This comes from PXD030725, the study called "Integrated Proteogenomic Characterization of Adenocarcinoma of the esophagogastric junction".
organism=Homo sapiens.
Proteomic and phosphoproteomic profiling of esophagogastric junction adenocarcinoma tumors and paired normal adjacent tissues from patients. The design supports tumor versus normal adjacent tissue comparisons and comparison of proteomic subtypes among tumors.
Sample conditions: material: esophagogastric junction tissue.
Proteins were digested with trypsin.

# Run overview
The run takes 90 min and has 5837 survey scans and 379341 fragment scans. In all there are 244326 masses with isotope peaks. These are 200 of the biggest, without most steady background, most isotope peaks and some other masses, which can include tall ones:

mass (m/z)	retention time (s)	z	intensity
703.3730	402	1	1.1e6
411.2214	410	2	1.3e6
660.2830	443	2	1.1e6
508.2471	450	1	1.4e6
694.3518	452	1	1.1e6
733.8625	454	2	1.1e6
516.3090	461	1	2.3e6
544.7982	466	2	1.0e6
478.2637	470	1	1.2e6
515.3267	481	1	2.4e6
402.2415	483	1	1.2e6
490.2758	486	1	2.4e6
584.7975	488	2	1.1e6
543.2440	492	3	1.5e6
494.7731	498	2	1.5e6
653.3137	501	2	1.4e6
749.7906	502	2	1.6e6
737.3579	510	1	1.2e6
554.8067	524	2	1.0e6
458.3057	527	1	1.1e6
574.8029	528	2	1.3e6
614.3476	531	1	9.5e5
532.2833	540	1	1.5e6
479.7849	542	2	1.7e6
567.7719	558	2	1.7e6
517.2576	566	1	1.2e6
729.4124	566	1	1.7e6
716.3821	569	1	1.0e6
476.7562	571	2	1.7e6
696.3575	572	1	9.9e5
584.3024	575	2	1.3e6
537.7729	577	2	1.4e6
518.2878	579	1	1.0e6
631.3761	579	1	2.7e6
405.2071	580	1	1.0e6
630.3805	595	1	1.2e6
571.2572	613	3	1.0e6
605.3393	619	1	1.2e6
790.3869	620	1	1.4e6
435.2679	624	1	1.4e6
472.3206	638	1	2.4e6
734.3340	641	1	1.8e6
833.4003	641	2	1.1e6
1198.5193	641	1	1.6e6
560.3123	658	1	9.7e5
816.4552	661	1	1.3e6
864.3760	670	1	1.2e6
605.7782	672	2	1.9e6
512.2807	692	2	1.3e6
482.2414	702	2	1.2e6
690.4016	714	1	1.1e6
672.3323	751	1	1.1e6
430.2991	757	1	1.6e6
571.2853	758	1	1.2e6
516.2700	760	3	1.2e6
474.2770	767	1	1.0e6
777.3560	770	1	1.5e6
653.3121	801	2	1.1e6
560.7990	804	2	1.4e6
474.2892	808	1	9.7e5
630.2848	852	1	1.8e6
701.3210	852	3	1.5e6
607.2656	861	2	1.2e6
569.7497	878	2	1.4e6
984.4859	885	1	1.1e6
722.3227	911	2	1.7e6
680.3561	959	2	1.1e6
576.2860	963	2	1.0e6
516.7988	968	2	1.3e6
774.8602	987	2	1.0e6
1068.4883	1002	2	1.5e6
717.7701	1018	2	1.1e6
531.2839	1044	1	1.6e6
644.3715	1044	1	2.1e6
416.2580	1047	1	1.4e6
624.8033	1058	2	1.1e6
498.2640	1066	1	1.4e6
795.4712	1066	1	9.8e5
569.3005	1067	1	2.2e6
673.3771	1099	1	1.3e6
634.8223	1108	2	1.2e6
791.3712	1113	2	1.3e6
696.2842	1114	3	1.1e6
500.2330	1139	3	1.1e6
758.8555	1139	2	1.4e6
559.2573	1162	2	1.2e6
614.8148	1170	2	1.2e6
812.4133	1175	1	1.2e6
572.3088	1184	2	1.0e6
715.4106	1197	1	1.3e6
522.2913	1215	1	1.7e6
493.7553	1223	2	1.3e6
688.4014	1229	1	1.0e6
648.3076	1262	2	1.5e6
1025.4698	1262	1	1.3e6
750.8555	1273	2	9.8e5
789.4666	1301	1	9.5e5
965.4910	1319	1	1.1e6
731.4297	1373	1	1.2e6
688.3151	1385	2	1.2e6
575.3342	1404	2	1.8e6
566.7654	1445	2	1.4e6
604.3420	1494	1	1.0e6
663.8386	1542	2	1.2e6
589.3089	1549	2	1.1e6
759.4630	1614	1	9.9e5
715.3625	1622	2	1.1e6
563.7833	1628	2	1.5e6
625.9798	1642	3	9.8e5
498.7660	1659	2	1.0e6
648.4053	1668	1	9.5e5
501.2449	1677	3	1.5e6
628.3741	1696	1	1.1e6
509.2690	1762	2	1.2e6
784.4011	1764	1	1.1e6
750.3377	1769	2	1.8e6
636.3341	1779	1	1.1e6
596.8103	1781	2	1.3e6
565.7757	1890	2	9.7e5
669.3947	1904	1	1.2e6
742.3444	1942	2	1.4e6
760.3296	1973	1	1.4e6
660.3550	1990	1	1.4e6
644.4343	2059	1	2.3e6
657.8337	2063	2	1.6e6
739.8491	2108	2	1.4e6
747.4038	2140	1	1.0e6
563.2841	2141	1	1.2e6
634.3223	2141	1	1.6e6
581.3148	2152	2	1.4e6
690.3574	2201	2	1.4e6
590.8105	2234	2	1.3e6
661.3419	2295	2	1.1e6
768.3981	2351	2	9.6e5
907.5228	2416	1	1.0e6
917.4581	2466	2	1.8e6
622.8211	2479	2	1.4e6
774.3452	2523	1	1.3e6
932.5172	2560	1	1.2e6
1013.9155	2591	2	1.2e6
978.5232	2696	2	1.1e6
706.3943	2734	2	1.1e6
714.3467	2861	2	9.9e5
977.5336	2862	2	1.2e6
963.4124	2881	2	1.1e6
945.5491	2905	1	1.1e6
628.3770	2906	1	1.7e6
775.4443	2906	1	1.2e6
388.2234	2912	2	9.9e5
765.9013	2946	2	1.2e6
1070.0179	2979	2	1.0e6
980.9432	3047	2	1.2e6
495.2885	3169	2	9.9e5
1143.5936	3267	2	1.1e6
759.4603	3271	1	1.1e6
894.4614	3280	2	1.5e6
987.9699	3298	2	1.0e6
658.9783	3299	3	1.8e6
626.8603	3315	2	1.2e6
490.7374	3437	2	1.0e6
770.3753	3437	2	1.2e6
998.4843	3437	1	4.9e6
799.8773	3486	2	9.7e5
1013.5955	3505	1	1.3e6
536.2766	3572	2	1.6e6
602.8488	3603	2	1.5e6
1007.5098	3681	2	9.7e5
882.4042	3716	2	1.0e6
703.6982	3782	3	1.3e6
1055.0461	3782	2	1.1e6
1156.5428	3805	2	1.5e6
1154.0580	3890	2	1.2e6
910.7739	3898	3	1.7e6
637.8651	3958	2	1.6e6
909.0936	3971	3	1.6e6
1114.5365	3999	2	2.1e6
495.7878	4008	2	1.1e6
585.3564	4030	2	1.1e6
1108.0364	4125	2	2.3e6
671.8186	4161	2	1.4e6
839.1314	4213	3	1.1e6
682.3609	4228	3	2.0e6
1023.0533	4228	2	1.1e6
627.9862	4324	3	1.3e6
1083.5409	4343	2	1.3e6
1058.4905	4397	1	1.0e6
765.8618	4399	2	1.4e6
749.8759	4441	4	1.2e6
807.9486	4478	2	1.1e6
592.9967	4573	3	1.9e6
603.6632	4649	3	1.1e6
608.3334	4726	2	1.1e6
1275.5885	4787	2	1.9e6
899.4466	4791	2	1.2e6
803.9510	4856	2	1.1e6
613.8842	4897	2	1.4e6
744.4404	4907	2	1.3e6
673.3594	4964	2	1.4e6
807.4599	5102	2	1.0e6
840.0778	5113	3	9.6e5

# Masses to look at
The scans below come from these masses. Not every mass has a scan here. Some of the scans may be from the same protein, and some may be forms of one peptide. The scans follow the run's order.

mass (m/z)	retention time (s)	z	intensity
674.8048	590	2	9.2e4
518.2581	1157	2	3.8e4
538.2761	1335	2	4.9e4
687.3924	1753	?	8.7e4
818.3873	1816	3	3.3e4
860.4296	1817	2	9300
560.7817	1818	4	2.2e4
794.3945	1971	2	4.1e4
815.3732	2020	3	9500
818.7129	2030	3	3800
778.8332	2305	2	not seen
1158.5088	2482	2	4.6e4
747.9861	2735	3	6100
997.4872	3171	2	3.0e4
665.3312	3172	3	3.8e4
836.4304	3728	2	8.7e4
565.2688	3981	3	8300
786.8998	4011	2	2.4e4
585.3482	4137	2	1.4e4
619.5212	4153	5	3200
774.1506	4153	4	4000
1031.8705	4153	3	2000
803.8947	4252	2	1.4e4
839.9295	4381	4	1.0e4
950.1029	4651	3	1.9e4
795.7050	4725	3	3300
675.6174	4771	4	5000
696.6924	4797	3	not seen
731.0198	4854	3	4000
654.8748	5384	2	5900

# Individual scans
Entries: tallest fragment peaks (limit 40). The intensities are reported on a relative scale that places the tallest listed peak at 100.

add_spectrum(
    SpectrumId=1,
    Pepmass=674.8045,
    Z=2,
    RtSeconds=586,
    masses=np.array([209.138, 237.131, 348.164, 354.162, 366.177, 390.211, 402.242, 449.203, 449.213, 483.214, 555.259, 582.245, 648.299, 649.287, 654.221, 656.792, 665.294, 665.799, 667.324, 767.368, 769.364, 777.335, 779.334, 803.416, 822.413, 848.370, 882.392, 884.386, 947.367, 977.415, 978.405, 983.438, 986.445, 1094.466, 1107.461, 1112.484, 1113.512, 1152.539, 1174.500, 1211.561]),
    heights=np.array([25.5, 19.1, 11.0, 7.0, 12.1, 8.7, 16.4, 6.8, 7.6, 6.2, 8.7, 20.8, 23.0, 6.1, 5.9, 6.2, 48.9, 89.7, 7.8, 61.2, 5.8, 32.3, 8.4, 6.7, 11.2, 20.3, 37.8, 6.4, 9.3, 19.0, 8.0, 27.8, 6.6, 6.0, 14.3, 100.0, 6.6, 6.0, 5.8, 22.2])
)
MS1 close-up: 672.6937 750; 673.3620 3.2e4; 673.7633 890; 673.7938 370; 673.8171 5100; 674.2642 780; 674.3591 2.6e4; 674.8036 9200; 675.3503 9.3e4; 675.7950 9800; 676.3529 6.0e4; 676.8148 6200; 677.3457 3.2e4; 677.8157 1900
Fragment annotation:
mz,ion
209.138,a2
237.131,b2
348.164,b3-H2O
366.177,b3
402.242,y3
449.213,b4-H2O
483.214,y8-H2O^2
582.245,b5
665.799,prec-H2O^2
767.368,y6
882.392,y7
947.367,b8
983.438,y8
1094.466,y9-H2O
1112.484,y9
1174.500,b10
1211.561,y10
Candidates:
#1 HVETN[Deamidated]SYDVQR: very high
Source protein: Villin-1 (VIL1, P09327)

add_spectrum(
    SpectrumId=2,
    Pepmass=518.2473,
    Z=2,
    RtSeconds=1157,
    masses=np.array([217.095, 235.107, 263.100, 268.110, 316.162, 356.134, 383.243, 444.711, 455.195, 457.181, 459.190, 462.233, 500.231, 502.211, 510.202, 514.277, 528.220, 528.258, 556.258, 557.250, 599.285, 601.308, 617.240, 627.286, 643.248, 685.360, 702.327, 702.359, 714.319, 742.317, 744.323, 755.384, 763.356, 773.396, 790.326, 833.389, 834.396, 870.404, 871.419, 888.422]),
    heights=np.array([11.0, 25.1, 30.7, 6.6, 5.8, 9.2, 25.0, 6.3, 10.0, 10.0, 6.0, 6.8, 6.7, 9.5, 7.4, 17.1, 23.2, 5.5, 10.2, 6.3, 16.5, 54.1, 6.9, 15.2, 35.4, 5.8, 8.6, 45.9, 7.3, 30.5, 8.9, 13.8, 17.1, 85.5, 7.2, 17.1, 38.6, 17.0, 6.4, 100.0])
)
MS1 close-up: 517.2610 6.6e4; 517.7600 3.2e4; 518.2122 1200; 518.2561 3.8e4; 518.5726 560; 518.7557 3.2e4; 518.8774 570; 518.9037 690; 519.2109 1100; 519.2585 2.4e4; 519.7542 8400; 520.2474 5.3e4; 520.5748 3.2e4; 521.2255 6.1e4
Fragment annotation:
mz,ion
235.107,a2
263.100,b2
383.243,y3
444.711,y8^2
514.277,y4
601.308,y5
702.359,y6
755.384,y7-H2O
773.396,y7
790.326,b7
870.404,y8-H2O
888.422,y8
Candidates:
#1 FDATSMHVK: very high
Source protein: Villin-1 (VIL1, P09327)

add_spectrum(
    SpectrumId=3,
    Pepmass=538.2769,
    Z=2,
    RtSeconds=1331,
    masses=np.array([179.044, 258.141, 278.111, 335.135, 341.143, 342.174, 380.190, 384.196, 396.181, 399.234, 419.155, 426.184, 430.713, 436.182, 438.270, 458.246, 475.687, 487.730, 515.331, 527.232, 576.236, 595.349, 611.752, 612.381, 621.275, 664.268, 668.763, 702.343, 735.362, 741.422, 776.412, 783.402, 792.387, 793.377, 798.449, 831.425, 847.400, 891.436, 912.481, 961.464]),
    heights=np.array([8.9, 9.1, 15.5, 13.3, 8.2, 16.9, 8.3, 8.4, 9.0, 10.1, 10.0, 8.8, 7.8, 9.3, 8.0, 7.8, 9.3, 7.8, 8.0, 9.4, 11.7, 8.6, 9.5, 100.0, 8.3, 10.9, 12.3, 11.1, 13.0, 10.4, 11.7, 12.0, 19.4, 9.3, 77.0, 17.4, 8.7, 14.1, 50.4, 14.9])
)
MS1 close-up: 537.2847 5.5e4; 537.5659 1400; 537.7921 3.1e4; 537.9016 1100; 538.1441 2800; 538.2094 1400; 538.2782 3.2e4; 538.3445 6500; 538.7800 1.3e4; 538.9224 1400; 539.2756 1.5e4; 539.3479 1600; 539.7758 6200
Fragment annotation:
mz,ion
278.111,b2
335.135,b3
399.234,y3-NH3
438.270,internal PVQI
515.331,y4
595.349,y5-NH3
612.381,y5
741.422,y6
798.449,y7
912.481,y8
Candidates:
#1 YNGEPVQIR: very high
Source protein: Villin-1 (VIL1, P09327)

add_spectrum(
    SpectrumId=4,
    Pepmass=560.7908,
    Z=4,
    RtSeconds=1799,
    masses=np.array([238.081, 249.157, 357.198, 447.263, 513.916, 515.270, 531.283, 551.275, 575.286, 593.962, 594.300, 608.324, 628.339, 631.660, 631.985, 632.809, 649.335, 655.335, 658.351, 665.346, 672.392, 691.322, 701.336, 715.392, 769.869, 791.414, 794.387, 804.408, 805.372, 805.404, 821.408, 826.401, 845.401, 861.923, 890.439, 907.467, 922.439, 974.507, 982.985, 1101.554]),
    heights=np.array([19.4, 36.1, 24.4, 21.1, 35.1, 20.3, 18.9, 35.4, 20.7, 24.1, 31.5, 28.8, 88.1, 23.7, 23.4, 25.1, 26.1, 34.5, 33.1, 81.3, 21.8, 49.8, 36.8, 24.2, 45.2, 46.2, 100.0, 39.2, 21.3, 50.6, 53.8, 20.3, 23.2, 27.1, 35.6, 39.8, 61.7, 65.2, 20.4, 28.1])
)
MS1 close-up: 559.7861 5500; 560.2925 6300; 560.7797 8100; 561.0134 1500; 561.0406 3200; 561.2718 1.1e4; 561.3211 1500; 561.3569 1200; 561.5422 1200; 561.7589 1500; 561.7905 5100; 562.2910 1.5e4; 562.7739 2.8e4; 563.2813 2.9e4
Fragment annotation:
mz,ion
249.157,a2
551.275,y10^2
593.962,y16^3
594.300,y16^3+i
608.324,y5
631.660,y17^3
632.809,y11^2
655.335,y18^3
665.346,y6
701.336,y12^2
769.869,y13^2
794.387,y7
826.401,y14^2
861.923,y15^2
890.439,y16^2
907.467,y8
1101.554,y10
Candidates:
#1 YLALGALHHYGHLEGPHQAR: very high
Source protein: Mannosyl-oligosaccharide glucosidase (MOGS, Q13724)

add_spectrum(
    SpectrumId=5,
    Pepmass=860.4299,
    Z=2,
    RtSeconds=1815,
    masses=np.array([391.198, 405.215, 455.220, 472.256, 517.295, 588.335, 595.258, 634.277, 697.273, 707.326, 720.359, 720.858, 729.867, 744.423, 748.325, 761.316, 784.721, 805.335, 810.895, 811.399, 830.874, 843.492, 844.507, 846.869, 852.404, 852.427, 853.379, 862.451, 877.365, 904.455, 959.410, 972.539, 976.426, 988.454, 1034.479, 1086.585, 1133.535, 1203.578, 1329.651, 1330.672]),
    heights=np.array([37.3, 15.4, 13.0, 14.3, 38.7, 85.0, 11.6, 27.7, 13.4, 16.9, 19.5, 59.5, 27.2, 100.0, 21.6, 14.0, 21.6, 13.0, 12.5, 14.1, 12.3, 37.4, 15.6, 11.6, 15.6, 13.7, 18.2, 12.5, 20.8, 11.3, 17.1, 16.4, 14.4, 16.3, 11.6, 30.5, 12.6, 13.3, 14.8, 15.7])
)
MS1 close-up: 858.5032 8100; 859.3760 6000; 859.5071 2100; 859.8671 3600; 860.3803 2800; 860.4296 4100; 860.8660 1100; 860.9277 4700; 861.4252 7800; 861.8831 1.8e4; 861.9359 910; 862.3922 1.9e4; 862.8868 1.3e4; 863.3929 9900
Fragment annotation:
mz,ion
391.198,b3
517.295,y4
588.335,y5
634.277,b5
720.359,y13-H2O^2
720.858,y13-NH3^2
744.423,y7
748.325,b6
810.895,y14^2
811.399,y14^2+i
843.492,y8
877.365,b7
959.410,b8-NH3
972.539,y9
976.426,b8
1086.585,y10
1203.578,b11
1329.651,y12
Candidates:
#1 VYQNENEVGVAIQEK: very high
Source protein: Aldo-keto reductase family 1 member B1 (AKR1B1, P15121)

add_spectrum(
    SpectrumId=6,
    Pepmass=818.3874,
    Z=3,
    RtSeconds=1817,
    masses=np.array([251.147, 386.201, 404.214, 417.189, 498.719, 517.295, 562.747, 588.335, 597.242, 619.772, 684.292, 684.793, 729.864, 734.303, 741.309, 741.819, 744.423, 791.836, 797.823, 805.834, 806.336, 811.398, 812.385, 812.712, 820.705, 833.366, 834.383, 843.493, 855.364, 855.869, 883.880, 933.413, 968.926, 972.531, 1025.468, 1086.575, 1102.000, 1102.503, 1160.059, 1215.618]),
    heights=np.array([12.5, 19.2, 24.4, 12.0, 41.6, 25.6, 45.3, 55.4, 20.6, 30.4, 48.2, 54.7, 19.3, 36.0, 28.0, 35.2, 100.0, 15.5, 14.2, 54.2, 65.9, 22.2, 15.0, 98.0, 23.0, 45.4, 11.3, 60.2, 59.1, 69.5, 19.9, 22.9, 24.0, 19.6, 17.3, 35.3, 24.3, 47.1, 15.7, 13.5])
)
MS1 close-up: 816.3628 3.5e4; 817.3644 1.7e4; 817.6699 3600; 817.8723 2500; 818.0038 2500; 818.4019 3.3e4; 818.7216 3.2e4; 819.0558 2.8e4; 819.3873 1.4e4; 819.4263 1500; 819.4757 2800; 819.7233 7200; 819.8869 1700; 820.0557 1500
Compared with scan 5, this peptide measures about 733.30 Da heavier. Shared peaks include scan 5's y4, y5, y7, y8, y9 and y10.
Fragment annotation:
mz,ion
251.147,b2
386.201,y3-H2O
404.214,y3
417.189,b7^2
498.719,b8^2
517.295,y4
562.747,b9^2
588.335,y5
597.242,b5
619.772,b10^2
684.292,b11^2
684.793,b11^2+i
734.303,b6
741.309,b12^2
744.423,y7
805.834,b13^2
806.336,b13^2+i
812.385,prec-H2O^3
812.712,prec-NH3^3
833.366,b7
843.493,y8
855.364,b14^2
855.869,b14^2+i
883.880,b15^2
933.413,b16^2
968.926,b17^2
972.531,y9
1025.468,b18^2
1086.575,y10
1102.000,y19^2
1102.503,y19^2+i
1215.618,y11
Candidates:
#1 HIDC[Carbamidomethyl]AHVYQNENEVGVAIQEK: very high
Source protein: Aldo-keto reductase family 1 member B1 (AKR1B1, P15121)

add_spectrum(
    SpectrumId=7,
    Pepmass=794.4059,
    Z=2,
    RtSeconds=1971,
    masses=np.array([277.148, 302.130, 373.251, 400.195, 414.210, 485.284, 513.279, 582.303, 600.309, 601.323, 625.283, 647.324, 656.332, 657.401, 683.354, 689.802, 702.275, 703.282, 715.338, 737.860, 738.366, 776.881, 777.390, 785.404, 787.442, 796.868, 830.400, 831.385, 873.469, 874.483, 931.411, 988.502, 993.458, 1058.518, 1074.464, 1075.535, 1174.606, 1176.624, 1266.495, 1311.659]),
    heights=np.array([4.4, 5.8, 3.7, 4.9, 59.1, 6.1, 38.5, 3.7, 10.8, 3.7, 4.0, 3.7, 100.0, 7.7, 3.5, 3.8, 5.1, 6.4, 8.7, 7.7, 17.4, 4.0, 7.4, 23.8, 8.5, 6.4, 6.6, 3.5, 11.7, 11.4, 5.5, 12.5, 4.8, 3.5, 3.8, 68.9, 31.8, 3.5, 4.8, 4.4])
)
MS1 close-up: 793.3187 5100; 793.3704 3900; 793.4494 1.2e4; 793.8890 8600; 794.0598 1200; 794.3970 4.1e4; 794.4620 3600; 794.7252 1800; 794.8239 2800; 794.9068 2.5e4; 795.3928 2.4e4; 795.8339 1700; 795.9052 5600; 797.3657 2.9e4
Fragment annotation:
mz,ion
373.251,y3
400.195,internal YHV
414.210,b3
485.284,a4
513.279,b4
582.303,b5-H2O
600.309,b5
647.324,y12-H2O^2
656.332,y12^2
657.401,y6
715.338,b6
737.860,y13^2
785.404,prec-H2O^2
873.469,y8
931.411,b8
988.502,y9
1058.518,y10-NH3
1075.535,y10
1174.606,y11
1311.659,y12
Candidates:
#1 LYHVSDSEGNLVVR: very high
Source protein: Villin-1 (VIL1, P09327)

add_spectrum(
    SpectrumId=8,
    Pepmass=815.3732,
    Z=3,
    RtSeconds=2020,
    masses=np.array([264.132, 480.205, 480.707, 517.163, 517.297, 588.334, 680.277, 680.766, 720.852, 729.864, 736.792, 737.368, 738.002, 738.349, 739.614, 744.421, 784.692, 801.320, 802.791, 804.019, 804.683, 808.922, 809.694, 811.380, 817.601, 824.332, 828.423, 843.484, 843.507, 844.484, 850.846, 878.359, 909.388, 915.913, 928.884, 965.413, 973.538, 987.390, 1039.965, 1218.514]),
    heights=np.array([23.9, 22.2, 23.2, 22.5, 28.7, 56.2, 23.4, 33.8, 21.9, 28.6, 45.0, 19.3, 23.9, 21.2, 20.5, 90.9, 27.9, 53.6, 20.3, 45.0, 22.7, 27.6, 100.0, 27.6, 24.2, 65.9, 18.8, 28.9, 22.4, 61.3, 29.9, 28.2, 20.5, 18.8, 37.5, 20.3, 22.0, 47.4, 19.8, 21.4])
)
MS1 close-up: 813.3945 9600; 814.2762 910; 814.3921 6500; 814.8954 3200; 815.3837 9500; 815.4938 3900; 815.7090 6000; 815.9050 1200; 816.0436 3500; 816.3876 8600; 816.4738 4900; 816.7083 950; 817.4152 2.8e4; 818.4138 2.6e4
Fragment annotation:
mz,ion
517.163,b4
517.297,y4
588.334,y5
720.852,y13-NH3^2
736.792,b12^2
744.421,y7
801.320,b13^2
809.694,prec-NH3^3
824.332,b7
843.484,y8
850.846,b14^2
928.884,b16^2
987.390,b8
1039.965,y18^2
Candidates:
#1 HIDC[Trioxidation]AHVYQNENEVGVAIQEK: low
Source protein: Aldo-keto reductase family 1 member B1 (AKR1B1, P15121), if the peptide is right

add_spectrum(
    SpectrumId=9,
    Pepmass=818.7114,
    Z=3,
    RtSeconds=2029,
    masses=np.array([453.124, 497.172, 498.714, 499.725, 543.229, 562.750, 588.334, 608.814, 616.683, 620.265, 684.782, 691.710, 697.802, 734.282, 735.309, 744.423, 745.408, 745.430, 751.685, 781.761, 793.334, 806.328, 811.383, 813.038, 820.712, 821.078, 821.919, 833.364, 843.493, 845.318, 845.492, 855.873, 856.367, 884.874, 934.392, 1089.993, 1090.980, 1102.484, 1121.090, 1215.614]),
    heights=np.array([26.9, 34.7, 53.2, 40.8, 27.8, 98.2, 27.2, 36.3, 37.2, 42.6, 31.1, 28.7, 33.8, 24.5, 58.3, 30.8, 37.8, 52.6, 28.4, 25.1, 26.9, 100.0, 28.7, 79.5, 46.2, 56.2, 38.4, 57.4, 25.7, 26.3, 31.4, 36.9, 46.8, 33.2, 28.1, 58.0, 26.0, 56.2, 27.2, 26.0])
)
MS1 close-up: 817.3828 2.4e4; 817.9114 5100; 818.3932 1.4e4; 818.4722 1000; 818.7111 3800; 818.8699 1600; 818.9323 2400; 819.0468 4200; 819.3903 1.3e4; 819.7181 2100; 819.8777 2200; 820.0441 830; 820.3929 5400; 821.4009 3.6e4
Against scan 6, this peptide measures about 0.97 Da heavier. Shared peaks include scan 6's b7, b8^2, b9^2, y5, y7, y8 and y11. Moved by the same mass, divided by the ion's charge: that scan's b10^2 to 620.265, b11^2 to 684.782, b13^2 to 806.328, y19^2 to 1102.484.
Fragment annotation:
mz,ion
498.714,b8^2
562.750,b9^2
588.334,y5
620.265,b10^2
684.782,b11^2
744.423,y7
806.328,b13^2
811.383,y14^2
813.038,prec-NH3^3
833.364,b7
843.493,y8
855.873,b14^2
856.367,b14^2+i
1089.993,b19^2
1102.484,y19^2
1215.614,y11
Candidates:
#1 HIDC[Carbamidomethyl]AHVYQN[Deamidated]ENEVGVAIQEK: high
Source protein: Aldo-keto reductase family 1 member B1 (AKR1B1, P15121)

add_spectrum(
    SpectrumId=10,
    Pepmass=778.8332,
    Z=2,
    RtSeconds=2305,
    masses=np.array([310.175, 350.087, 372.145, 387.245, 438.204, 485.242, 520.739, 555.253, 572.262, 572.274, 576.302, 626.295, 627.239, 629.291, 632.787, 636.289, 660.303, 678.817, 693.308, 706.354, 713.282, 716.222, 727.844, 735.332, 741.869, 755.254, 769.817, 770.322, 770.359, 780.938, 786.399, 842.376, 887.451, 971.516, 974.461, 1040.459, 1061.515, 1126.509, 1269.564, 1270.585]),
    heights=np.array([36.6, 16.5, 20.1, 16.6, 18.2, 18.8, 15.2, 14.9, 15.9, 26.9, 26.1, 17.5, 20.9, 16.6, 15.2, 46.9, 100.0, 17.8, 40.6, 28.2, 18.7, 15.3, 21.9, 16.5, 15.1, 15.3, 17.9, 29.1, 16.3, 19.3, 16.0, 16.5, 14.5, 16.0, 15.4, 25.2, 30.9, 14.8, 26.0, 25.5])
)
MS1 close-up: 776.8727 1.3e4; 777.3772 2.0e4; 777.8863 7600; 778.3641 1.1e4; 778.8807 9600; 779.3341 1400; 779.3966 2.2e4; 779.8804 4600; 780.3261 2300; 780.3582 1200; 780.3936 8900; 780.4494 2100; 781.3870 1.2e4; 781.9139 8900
Fragment annotation:
mz,ion
520.739,y9^2
636.289,y5
693.308,y6
713.282,y13-NH3^2
769.817,prec-NH3^2
770.322,prec-NH3^2+i
1040.459,y9
Candidates:
#1 LDDDGPYSGPFC[Carbamidomethyl]GR selected as M+1: low
Source protein: SAM domain-containing protein SAMSN-1 (SAMSN1, Q9NSI8), if the peptide is right

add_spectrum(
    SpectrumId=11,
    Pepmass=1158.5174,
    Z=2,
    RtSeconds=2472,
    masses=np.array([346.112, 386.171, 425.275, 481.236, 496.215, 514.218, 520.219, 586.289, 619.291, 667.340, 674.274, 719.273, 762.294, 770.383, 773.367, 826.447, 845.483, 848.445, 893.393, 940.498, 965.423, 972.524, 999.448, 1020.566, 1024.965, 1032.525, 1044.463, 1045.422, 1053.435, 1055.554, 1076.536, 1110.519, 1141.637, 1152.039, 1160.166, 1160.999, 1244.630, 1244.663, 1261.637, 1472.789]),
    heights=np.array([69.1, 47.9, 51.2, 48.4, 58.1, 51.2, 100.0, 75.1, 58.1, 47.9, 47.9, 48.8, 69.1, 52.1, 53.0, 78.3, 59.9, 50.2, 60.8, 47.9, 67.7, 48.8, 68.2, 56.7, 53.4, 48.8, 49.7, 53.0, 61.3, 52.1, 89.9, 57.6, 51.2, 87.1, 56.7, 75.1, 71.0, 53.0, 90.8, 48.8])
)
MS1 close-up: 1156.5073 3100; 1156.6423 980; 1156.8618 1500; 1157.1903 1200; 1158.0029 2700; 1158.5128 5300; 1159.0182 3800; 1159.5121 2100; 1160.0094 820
Fragment annotation:
mz,ion
481.236,b5-H2O
773.367,y7
Candidates:
#1 GEQIALNVDGAC[Carbamidomethyl]ADETSTYSSK: low
Source protein: DNA-directed RNA polymerase III subunit RPC5 (POLR3E, Q9NVU0), if the peptide is right

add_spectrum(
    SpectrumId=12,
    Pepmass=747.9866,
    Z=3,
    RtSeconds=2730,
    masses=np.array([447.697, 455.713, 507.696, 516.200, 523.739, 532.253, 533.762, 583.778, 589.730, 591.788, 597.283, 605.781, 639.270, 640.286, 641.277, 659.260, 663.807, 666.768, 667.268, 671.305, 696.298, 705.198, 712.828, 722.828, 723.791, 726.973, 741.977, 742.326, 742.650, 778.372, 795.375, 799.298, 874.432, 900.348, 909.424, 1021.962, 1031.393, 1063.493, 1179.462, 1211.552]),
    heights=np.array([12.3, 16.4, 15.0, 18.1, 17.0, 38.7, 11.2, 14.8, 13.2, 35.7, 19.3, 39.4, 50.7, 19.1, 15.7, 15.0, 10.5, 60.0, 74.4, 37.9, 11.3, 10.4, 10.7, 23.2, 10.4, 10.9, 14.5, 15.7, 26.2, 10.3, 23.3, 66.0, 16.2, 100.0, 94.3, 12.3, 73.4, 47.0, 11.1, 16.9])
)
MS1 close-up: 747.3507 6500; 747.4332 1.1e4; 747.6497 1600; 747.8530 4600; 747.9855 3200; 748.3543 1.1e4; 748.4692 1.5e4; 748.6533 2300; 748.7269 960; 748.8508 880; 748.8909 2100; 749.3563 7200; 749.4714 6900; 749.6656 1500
Fragment annotation:
mz,ion
516.200,y8^2
523.739,b10-NH3^2
532.253,b10^2
589.730,y9^2
597.283,b5
605.781,b11^2
639.270,y5
666.768,y11^2
667.268,y11^2+i
671.305,b12^2
712.828,b13-H2O^2
723.791,y12^2
741.977,prec-NH3^3
795.375,b7
799.298,y6
900.348,y7
909.424,b8
1031.393,y8
1063.493,b10
Candidates:
#1 C[Carbamidomethyl]IVHSPTNPGFMTC[Carbamidomethyl]SDDFR selected as M+1: high
Source protein: Cleavage stimulation factor subunit 1 (CSTF1, Q05048)

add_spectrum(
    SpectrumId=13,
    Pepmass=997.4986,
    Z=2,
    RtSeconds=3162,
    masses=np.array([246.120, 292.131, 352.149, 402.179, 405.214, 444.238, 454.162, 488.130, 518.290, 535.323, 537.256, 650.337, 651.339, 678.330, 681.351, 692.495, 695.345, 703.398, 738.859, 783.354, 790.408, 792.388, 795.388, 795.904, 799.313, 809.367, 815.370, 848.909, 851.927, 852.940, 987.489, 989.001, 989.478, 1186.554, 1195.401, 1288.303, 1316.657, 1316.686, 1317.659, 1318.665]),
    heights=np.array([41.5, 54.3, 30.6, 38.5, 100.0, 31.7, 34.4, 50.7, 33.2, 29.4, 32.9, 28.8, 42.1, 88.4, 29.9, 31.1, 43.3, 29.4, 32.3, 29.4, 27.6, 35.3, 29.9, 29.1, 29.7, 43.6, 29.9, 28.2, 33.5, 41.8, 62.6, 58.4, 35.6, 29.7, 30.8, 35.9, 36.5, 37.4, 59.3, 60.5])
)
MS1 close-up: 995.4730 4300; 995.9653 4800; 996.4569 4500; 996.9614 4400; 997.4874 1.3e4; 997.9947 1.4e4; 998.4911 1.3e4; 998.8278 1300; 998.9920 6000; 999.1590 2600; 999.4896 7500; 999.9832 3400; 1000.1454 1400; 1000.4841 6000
Fragment annotation:
mz,ion
292.131,b2
405.214,b3
518.290,b4
650.337,y13-NH3^2
678.330,b5
703.398,y6
738.859,y14^2
795.388,y15^2
815.370,b7-NH3
851.927,y16^2
989.001,prec-NH3^2
1316.657,y13
Candidates:
#1 QYLLC[Carbamidomethyl]PGSSGVENTELVK: high
Source protein: DNA-directed RNA polymerase III subunit RPC5 (POLR3E, Q9NVU0)

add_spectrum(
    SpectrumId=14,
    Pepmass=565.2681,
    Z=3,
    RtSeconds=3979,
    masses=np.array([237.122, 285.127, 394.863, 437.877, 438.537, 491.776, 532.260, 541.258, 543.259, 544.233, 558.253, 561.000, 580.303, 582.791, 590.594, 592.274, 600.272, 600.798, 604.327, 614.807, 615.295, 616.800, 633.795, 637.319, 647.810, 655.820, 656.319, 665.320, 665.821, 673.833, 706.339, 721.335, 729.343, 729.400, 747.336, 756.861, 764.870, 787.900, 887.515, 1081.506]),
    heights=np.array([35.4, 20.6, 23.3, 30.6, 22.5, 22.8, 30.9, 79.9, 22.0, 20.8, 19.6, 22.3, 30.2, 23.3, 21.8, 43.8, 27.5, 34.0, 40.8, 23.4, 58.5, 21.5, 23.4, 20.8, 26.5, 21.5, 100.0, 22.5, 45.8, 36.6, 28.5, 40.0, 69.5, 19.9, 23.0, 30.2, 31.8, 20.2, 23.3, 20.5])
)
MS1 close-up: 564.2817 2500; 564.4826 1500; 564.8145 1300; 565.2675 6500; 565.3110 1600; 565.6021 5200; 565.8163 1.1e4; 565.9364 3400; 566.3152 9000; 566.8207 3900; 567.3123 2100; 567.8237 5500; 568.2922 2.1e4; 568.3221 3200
Fragment annotation:
mz,ion
237.122,y2
532.260,b9-H2O^2
541.258,b9^2
614.807,b10^2
637.319,b5
656.319,b11-H2O^2
665.320,b11^2
706.339,b6-H2O
729.343,b12^2
764.870,b13^2
1081.506,b9
Candidates:
#1 KEEHLSIEDFTQAF: moderate
Source protein: Villin-1 (VIL1, P09327), if the peptide is right

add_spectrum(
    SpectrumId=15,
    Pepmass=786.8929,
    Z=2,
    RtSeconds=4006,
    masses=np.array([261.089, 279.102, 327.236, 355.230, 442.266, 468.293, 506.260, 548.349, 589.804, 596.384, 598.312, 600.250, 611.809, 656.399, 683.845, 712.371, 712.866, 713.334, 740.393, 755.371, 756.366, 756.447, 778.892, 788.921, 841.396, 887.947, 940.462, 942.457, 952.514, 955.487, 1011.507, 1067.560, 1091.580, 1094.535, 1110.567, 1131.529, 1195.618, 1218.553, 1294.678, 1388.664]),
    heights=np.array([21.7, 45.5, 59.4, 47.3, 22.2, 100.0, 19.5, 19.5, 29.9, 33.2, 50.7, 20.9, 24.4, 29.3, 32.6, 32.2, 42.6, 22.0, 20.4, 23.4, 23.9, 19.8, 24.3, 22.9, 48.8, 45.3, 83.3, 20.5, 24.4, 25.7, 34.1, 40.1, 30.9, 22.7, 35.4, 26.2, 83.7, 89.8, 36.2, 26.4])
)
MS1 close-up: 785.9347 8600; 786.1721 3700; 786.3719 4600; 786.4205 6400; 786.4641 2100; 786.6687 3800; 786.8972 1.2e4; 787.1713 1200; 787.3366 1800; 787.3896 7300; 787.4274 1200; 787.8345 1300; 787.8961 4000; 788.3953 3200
Fragment annotation:
mz,ion
261.089,y2-H2O
279.102,y2
327.236,a4
355.230,b4
442.266,b5
589.804,b11-NH3^2
598.312,b11^2
712.371,b13^2
756.366,y6
1067.560,b10
1131.529,y9
1195.618,b11
1218.553,y10
1294.678,b12
1388.664,y12
Candidates:
#1 AIGISNFNHLQVEM: very high
Source protein: Aldo-keto reductase family 1 member B1 (AKR1B1, P15121)

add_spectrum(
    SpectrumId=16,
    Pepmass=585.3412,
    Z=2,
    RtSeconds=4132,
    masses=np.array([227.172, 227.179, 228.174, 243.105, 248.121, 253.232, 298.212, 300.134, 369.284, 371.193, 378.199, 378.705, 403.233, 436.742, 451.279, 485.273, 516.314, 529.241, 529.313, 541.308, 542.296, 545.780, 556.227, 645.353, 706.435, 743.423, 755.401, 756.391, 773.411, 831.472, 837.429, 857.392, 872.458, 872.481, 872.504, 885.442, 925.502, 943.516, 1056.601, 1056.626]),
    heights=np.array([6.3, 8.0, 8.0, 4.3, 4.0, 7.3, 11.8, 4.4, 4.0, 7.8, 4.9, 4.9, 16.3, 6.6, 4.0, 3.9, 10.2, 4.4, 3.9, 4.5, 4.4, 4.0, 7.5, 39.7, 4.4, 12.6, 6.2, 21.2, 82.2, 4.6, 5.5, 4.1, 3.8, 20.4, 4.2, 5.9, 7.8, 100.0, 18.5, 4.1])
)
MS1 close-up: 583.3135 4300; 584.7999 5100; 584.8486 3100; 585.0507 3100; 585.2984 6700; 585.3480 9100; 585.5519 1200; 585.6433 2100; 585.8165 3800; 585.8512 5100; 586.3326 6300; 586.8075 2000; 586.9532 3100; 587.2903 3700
Fragment annotation:
mz,ion
227.179,b2
298.212,b3
371.193,internal QEL
378.199,y6-H2O^2
403.233,y3
436.742,y7^2
516.314,y4
645.353,y5
755.401,y6-H2O
756.391,y6-NH3
773.411,y6
872.481,y7
925.502,y8-H2O
943.516,y8
1056.601,y9
Candidates:
#1 LLAVQELLDR: very high
Source protein: Endonuclease/exonuclease/phosphatase family domain-containing protein 1 (EEPD1, Q7L9B9)

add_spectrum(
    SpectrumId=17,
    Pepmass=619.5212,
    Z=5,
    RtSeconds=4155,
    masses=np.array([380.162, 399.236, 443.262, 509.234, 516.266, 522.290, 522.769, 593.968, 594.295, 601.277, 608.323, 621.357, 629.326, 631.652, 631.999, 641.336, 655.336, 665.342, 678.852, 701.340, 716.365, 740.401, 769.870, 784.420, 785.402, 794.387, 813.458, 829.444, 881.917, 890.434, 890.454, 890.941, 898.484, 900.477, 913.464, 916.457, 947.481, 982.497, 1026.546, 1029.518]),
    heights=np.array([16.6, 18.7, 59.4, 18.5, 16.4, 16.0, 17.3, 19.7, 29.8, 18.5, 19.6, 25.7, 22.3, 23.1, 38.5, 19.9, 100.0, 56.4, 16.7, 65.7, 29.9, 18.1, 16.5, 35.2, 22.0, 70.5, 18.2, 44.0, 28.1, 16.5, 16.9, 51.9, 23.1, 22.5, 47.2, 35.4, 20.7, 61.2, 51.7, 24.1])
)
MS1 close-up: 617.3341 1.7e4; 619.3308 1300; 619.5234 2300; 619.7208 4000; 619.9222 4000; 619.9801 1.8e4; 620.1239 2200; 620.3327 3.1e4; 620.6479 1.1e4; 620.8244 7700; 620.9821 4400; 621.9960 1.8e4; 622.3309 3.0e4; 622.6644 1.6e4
Compared with scan 4, this peptide measures about 853.44 Da heavier. Recurring here: that scan's y6, y7, y12^2, y13^2, y16^2, y16^3, y17^3 and y18^3.
Fragment annotation:
mz,ion
399.236,internal VWL
522.769,y9^2
593.968,y16^3
608.323,y5
631.652,y17^3
641.336,b6
655.336,y18^3
665.342,y6
701.340,y12^2
740.401,b7
769.870,y13^2
785.402,y21^3
794.387,y7
829.444,b23^3
881.917,y16-NH3^2
890.434,y16^2
890.454,y8-NH3
982.497,y18^2
Candidates:
#1 GAVWLNVNYLALGALHHYGHLEGPHQAR: high
Source protein: Mannosyl-oligosaccharide glucosidase (MOGS, Q13724)

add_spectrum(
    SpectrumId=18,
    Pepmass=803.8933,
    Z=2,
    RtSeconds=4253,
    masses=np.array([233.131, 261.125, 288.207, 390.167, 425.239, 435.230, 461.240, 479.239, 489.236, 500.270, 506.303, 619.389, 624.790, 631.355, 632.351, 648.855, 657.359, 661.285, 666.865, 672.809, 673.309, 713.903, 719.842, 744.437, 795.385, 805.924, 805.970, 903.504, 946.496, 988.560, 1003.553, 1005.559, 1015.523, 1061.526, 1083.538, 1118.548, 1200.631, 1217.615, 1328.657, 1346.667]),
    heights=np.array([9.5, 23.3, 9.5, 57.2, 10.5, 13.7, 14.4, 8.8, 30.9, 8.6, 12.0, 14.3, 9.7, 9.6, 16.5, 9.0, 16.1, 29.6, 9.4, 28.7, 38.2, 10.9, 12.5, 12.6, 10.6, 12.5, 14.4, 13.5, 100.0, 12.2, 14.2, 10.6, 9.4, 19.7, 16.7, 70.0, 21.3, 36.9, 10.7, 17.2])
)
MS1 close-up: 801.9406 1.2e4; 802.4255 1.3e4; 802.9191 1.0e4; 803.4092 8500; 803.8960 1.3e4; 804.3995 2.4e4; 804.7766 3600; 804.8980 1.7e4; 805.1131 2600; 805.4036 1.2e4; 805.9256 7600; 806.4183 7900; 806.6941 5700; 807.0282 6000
Fragment annotation:
mz,ion
233.131,a2
261.125,b2
288.207,y2
390.167,b3
425.239,b4-CH4SO
461.240,a4
489.236,b4
506.303,y4
619.389,y5
661.285,b6
795.385,prec-NH3^2
946.496,y8
1061.526,y9
1118.548,y10
1217.615,y11
1328.657,y12-H2O
1346.667,y12
Candidates:
#1 M[Oxidation]LEVGDPDDLAFLR: very high
Source protein: Mannosyl-oligosaccharide glucosidase (MOGS, Q13724)

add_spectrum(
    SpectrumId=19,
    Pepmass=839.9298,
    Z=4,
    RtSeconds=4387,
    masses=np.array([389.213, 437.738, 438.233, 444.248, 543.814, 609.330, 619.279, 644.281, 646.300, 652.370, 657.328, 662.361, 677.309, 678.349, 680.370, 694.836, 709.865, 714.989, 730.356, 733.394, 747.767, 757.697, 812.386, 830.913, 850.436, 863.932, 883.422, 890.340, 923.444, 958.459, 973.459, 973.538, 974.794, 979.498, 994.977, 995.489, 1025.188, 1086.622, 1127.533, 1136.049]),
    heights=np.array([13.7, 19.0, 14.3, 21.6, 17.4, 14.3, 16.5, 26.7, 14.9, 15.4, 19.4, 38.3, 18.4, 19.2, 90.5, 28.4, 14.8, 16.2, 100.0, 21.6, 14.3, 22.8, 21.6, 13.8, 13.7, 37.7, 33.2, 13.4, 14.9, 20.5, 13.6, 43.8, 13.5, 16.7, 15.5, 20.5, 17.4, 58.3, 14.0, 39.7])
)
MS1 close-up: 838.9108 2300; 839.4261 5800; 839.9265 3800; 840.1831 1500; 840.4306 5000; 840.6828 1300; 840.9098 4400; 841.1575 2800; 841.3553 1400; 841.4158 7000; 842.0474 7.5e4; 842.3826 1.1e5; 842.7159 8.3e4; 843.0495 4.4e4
Fragment annotation:
mz,ion
389.213,b8^2
437.738,b9^2
543.814,b11^2
609.330,b6
652.370,a7
662.361,b7-H2O
680.370,b7
694.836,y11^2
730.356,y6
757.697,y21^3
863.932,y15^2
973.538,b10
1086.622,b11
1127.533,y21-NH3^2
Candidates:
#1 AVTLHSAPPVLPADSSSPAVAPDLFWGTYRPH: high
Source protein: Mannosyl-oligosaccharide glucosidase (MOGS, Q13724)

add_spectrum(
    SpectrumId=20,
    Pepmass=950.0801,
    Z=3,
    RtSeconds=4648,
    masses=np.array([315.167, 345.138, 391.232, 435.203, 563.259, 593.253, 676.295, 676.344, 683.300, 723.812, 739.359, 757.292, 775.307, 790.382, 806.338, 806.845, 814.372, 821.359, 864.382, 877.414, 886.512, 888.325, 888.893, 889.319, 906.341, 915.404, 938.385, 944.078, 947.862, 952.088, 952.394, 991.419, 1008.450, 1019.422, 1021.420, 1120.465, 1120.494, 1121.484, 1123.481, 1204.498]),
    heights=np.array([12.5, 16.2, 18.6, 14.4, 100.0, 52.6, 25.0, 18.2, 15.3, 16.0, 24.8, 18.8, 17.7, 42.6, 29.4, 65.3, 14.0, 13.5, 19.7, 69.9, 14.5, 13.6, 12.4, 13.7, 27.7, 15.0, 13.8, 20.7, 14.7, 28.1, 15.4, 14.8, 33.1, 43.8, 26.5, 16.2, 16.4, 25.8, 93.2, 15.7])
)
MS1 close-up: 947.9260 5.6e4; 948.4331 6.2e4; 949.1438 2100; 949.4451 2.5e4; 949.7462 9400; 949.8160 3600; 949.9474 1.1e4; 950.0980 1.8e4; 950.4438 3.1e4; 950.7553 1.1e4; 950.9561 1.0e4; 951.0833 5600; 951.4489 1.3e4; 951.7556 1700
Fragment annotation:
mz,ion
315.167,internal SNI
435.203,y3
563.259,y4
676.344,y5
683.300,y11^2
757.292,b7-H2O
775.307,b7
790.382,y6
864.382,y14^2
877.414,y7
888.325,b8-H2O
889.319,b8-NH3
906.341,b8
944.078,prec-NH3^3
991.419,y8-NH3
1008.450,y8
1019.422,b9
1120.465,b10
1123.481,y9
1204.498,b11-NH3
Candidates:
#1 EAQNTC[Carbamidomethyl]AMLTTFNEIDMSNIQEMR selected as M+1: moderate
#2 EAQNTC[Carbamidomethyl]AMLTTFN[Deamidated]EIDMSNIQEMR: very low
Either deamidation, or the instrument picked a heavier isotope.
Source protein: Dihydrolipoyllysine-residue succinyltransferase component of 2-oxoglutarate dehydrogenase complex, mitochondrial (DLST, P36957)

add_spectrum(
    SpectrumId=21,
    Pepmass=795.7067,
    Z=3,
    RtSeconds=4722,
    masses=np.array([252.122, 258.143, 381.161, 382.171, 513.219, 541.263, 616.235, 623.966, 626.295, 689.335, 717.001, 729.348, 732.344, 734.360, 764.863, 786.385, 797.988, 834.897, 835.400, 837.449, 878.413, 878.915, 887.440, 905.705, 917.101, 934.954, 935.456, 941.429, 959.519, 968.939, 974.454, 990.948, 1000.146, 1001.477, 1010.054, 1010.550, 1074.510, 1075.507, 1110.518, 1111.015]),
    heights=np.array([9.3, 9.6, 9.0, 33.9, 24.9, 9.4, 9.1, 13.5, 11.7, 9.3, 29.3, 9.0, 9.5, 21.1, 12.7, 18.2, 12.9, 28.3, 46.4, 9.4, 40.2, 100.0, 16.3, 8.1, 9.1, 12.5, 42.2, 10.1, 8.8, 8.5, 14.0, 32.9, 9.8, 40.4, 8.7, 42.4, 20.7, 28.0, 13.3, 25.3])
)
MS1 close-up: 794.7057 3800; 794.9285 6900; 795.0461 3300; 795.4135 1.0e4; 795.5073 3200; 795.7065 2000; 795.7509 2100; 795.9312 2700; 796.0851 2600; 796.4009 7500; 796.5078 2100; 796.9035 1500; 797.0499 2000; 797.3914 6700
Fragment annotation:
mz,ion
258.143,b2
541.263,b9^2
729.348,b12^2
764.863,b13^2
837.449,b7
990.948,b17^2
1110.518,b20^2
1111.015,b20^2+i
Candidates:
#1 KEEHLSIEDFTQAFGM[Oxidation]TPAAF: high
Source protein: Villin-1 (VIL1, P09327)

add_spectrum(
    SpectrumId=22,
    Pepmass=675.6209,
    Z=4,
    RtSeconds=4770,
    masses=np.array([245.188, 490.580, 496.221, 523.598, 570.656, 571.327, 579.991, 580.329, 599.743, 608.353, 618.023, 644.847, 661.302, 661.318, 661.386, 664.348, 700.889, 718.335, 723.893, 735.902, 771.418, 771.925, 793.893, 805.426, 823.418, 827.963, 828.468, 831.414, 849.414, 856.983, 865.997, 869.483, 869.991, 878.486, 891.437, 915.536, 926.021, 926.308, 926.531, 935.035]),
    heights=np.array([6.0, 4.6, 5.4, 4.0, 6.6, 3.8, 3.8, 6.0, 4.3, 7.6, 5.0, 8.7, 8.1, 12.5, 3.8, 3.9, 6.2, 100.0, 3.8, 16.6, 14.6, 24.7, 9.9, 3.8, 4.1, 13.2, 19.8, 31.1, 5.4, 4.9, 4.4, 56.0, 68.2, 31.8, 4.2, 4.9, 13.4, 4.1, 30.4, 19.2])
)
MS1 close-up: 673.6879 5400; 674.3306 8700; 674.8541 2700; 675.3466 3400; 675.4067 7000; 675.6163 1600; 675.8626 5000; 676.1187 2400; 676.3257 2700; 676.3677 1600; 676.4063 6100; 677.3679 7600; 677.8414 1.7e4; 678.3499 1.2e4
Fragment annotation:
mz,ion
496.221,b5
661.318,y6
661.386,b19^3
718.335,y7
735.902,b14^2
771.418,b15^2
771.925,b15^2+i
805.426,b8-H2O
823.418,b8
827.963,b16^2
828.468,b16^2+i
831.414,y8
869.483,b17-H2O^2
869.991,b17-NH3^2
878.486,b17^2
926.021,b18-H2O^2
926.531,b18-NH3^2
935.035,b18^2
Candidates:
#1 VGSHDLTLVNLHLAALTLLGSENPSK: high
Source protein: Endonuclease/exonuclease/phosphatase family domain-containing protein 1 (EEPD1, Q7L9B9)

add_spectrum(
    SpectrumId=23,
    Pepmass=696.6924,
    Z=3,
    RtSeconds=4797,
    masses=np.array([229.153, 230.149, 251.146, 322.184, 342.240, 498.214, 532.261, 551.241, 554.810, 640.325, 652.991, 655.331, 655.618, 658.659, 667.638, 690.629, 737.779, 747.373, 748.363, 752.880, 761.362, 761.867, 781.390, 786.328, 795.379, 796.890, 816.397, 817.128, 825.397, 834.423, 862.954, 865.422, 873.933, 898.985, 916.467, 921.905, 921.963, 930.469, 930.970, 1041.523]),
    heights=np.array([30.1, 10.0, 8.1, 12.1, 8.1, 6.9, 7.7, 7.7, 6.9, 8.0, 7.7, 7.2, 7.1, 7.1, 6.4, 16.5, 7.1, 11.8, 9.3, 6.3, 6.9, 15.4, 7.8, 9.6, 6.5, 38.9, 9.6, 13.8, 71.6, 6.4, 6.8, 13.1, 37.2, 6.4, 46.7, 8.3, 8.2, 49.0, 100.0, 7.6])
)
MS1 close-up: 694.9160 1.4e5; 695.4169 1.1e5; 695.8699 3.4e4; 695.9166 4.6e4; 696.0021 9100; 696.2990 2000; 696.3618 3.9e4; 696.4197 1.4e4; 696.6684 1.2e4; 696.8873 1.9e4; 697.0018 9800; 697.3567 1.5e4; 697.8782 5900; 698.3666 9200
Fragment annotation:
mz,ion
229.153,y2
251.146,b2
322.184,b3
342.240,y3
655.331,b5
761.362,b12^2
796.890,b13^2
816.397,b14-H2O^2
825.397,b14^2
865.422,b15-NH3^2
873.933,b15^2
921.963,b16-NH3^2
930.469,b16^2
930.970,b16^2+i
1041.523,b8
Candidates:
#1 LHAWFSWLHQSQAGPLPL: very high
Source protein: Mannosyl-oligosaccharide glucosidase (MOGS, Q13724)

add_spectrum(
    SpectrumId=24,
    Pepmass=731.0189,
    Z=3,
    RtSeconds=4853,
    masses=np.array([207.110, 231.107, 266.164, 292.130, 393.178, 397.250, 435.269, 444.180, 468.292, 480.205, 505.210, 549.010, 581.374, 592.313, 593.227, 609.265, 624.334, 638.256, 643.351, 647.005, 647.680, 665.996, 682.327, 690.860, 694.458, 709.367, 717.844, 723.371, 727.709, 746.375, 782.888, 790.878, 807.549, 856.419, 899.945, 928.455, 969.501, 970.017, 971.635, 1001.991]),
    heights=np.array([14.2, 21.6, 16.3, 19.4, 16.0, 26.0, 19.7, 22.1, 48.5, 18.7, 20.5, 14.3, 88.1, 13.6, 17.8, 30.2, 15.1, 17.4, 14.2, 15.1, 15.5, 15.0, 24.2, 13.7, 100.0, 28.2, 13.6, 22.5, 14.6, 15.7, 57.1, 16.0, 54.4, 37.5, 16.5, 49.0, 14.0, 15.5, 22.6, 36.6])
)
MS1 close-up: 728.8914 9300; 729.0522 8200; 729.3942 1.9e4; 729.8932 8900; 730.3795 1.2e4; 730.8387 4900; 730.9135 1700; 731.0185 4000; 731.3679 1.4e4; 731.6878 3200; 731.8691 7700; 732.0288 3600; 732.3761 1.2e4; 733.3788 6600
Fragment annotation:
mz,ion
292.130,internal FGS
393.178,b4
397.250,y3
435.269,internal LAIH
468.292,y4
480.205,b5
581.374,y5
609.265,b6-H2O
694.458,y6
709.367,y12^2
782.888,y13^2
807.549,y7
856.419,y14^2
899.945,y15^2
928.455,y16^2
1001.991,y17^2
Candidates:
#1 STFGSFFDGDC[Carbamidomethyl]YIILAIHK: very high
Source protein: Villin-1 (VIL1, P09327)

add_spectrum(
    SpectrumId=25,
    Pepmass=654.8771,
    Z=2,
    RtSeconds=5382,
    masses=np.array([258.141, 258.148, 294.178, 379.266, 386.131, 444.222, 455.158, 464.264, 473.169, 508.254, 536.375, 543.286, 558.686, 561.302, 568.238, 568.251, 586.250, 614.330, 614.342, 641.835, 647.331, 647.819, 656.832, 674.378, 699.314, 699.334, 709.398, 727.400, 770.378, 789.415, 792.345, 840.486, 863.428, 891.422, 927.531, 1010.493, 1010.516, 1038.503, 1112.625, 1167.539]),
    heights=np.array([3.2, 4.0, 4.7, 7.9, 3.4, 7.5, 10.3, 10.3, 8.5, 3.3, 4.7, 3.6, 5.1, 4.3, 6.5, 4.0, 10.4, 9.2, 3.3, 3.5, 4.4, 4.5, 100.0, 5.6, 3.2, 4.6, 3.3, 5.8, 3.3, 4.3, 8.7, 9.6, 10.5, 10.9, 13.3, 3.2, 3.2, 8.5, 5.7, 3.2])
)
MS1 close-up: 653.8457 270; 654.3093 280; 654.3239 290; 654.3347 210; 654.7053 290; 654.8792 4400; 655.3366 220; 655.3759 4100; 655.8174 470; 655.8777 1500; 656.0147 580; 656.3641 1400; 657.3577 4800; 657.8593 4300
Fragment annotation:
mz,ion
294.178,b3
543.286,y5-H2O
561.302,y5
674.378,y6
789.415,y7
1112.625,y10
Candidates:
#1 [Delta:H(2)C(2)]-LGPLLDILADSR: low
Source protein: Mannosyl-oligosaccharide glucosidase (MOGS, Q13724), if the peptide is right

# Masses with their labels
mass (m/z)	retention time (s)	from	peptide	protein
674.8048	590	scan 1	HVETN[Deamidated]SYDVQR	VIL1
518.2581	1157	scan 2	FDATSMHVK	VIL1
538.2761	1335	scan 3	YNGEPVQIR	VIL1
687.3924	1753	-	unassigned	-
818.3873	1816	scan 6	HIDC[Carbamidomethyl]AHVYQNENEVGVAIQEK	AKR1B1
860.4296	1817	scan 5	VYQNENEVGVAIQEK	AKR1B1
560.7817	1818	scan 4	YLALGALHHYGHLEGPHQAR	MOGS
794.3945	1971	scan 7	LYHVSDSEGNLVVR	VIL1
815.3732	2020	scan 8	HIDC[Trioxidation]AHVYQNENEVGVAIQEK (only a guess)	AKR1B1, if the peptide is right
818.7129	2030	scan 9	HIDC[Carbamidomethyl]AHVYQN[Deamidated]ENEVGVAIQEK	AKR1B1
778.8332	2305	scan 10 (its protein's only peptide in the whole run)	LDDDGPYSGPFC[Carbamidomethyl]GR selected as M+1 (uncertain)	SAMSN1, if the peptide is right (rests on one peptide)
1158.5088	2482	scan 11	GEQIALNVDGAC[Carbamidomethyl]ADETSTYSSK (uncertain)	POLR3E, if the peptide is right
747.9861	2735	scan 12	C[Carbamidomethyl]IVHSPTNPGFMTC[Carbamidomethyl]SDDFR selected as M+1	CSTF1
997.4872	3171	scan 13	QYLLC[Carbamidomethyl]PGSSGVENTELVK	POLR3E
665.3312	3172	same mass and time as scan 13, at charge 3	QYLLC[Carbamidomethyl]PGSSGVENTELVK	POLR3E
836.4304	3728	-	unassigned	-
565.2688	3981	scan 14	KEEHLSIEDFTQAF (uncertain)	VIL1, if the peptide is right
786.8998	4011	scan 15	AIGISNFNHLQVEM	AKR1B1
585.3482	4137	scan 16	LLAVQELLDR	EEPD1
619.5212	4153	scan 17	GAVWLNVNYLALGALHHYGHLEGPHQAR	MOGS
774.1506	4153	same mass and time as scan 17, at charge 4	GAVWLNVNYLALGALHHYGHLEGPHQAR	MOGS
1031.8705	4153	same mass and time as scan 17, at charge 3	GAVWLNVNYLALGALHHYGHLEGPHQAR	MOGS
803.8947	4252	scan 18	M[Oxidation]LEVGDPDDLAFLR	MOGS
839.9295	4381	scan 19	AVTLHSAPPVLPADSSSPAVAPDLFWGTYRPH	MOGS
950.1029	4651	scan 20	EAQNTC[Carbamidomethyl]AMLTTFNEIDMSNIQEMR selected as M+1 (uncertain)	DLST
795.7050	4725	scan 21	KEEHLSIEDFTQAFGM[Oxidation]TPAAF	VIL1
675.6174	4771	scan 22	VGSHDLTLVNLHLAALTLLGSENPSK	EEPD1
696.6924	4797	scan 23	LHAWFSWLHQSQAGPLPL	MOGS
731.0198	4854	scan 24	STFGSFFDGDC[Carbamidomethyl]YIILAIHK	VIL1
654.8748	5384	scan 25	[Delta:H(2)C(2)]-LGPLLDILADSR (only a guess)	MOGS, if the peptide is right

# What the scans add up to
- Scans 1, 2, 3, 7, 21 and 24: 6 peptides of Villin-1 (VIL1, P09327). These scans cover residues 35-53, 128-138, 255-268, 375-383, 470-478 and 789-809 of its 827 residues. Scan 14 may belong here too.
- Scans 4, 17, 18, 19 and 23: 5 peptides of Mannosyl-oligosaccharide glucosidase (MOGS, Q13724). These scans cover residues 71-102, 522-535, 541-558 and 752-779 of its 837 residues. Scan 25 may belong here too.
- Scans 5, 6, 9 and 15: 3 peptides of Aldo-keto reductase family 1 member B1 (AKR1B1, P15121). These scans cover residues 42-62 and 156-169 of its 316 residues. Scan 8 may belong here too.
- Scans 16 and 22: 2 peptides of Endonuclease/exonuclease/phosphatase family domain-containing protein 1 (EEPD1, Q7L9B9). These scans cover residues 296-305 and 393-418 of its 569 residues.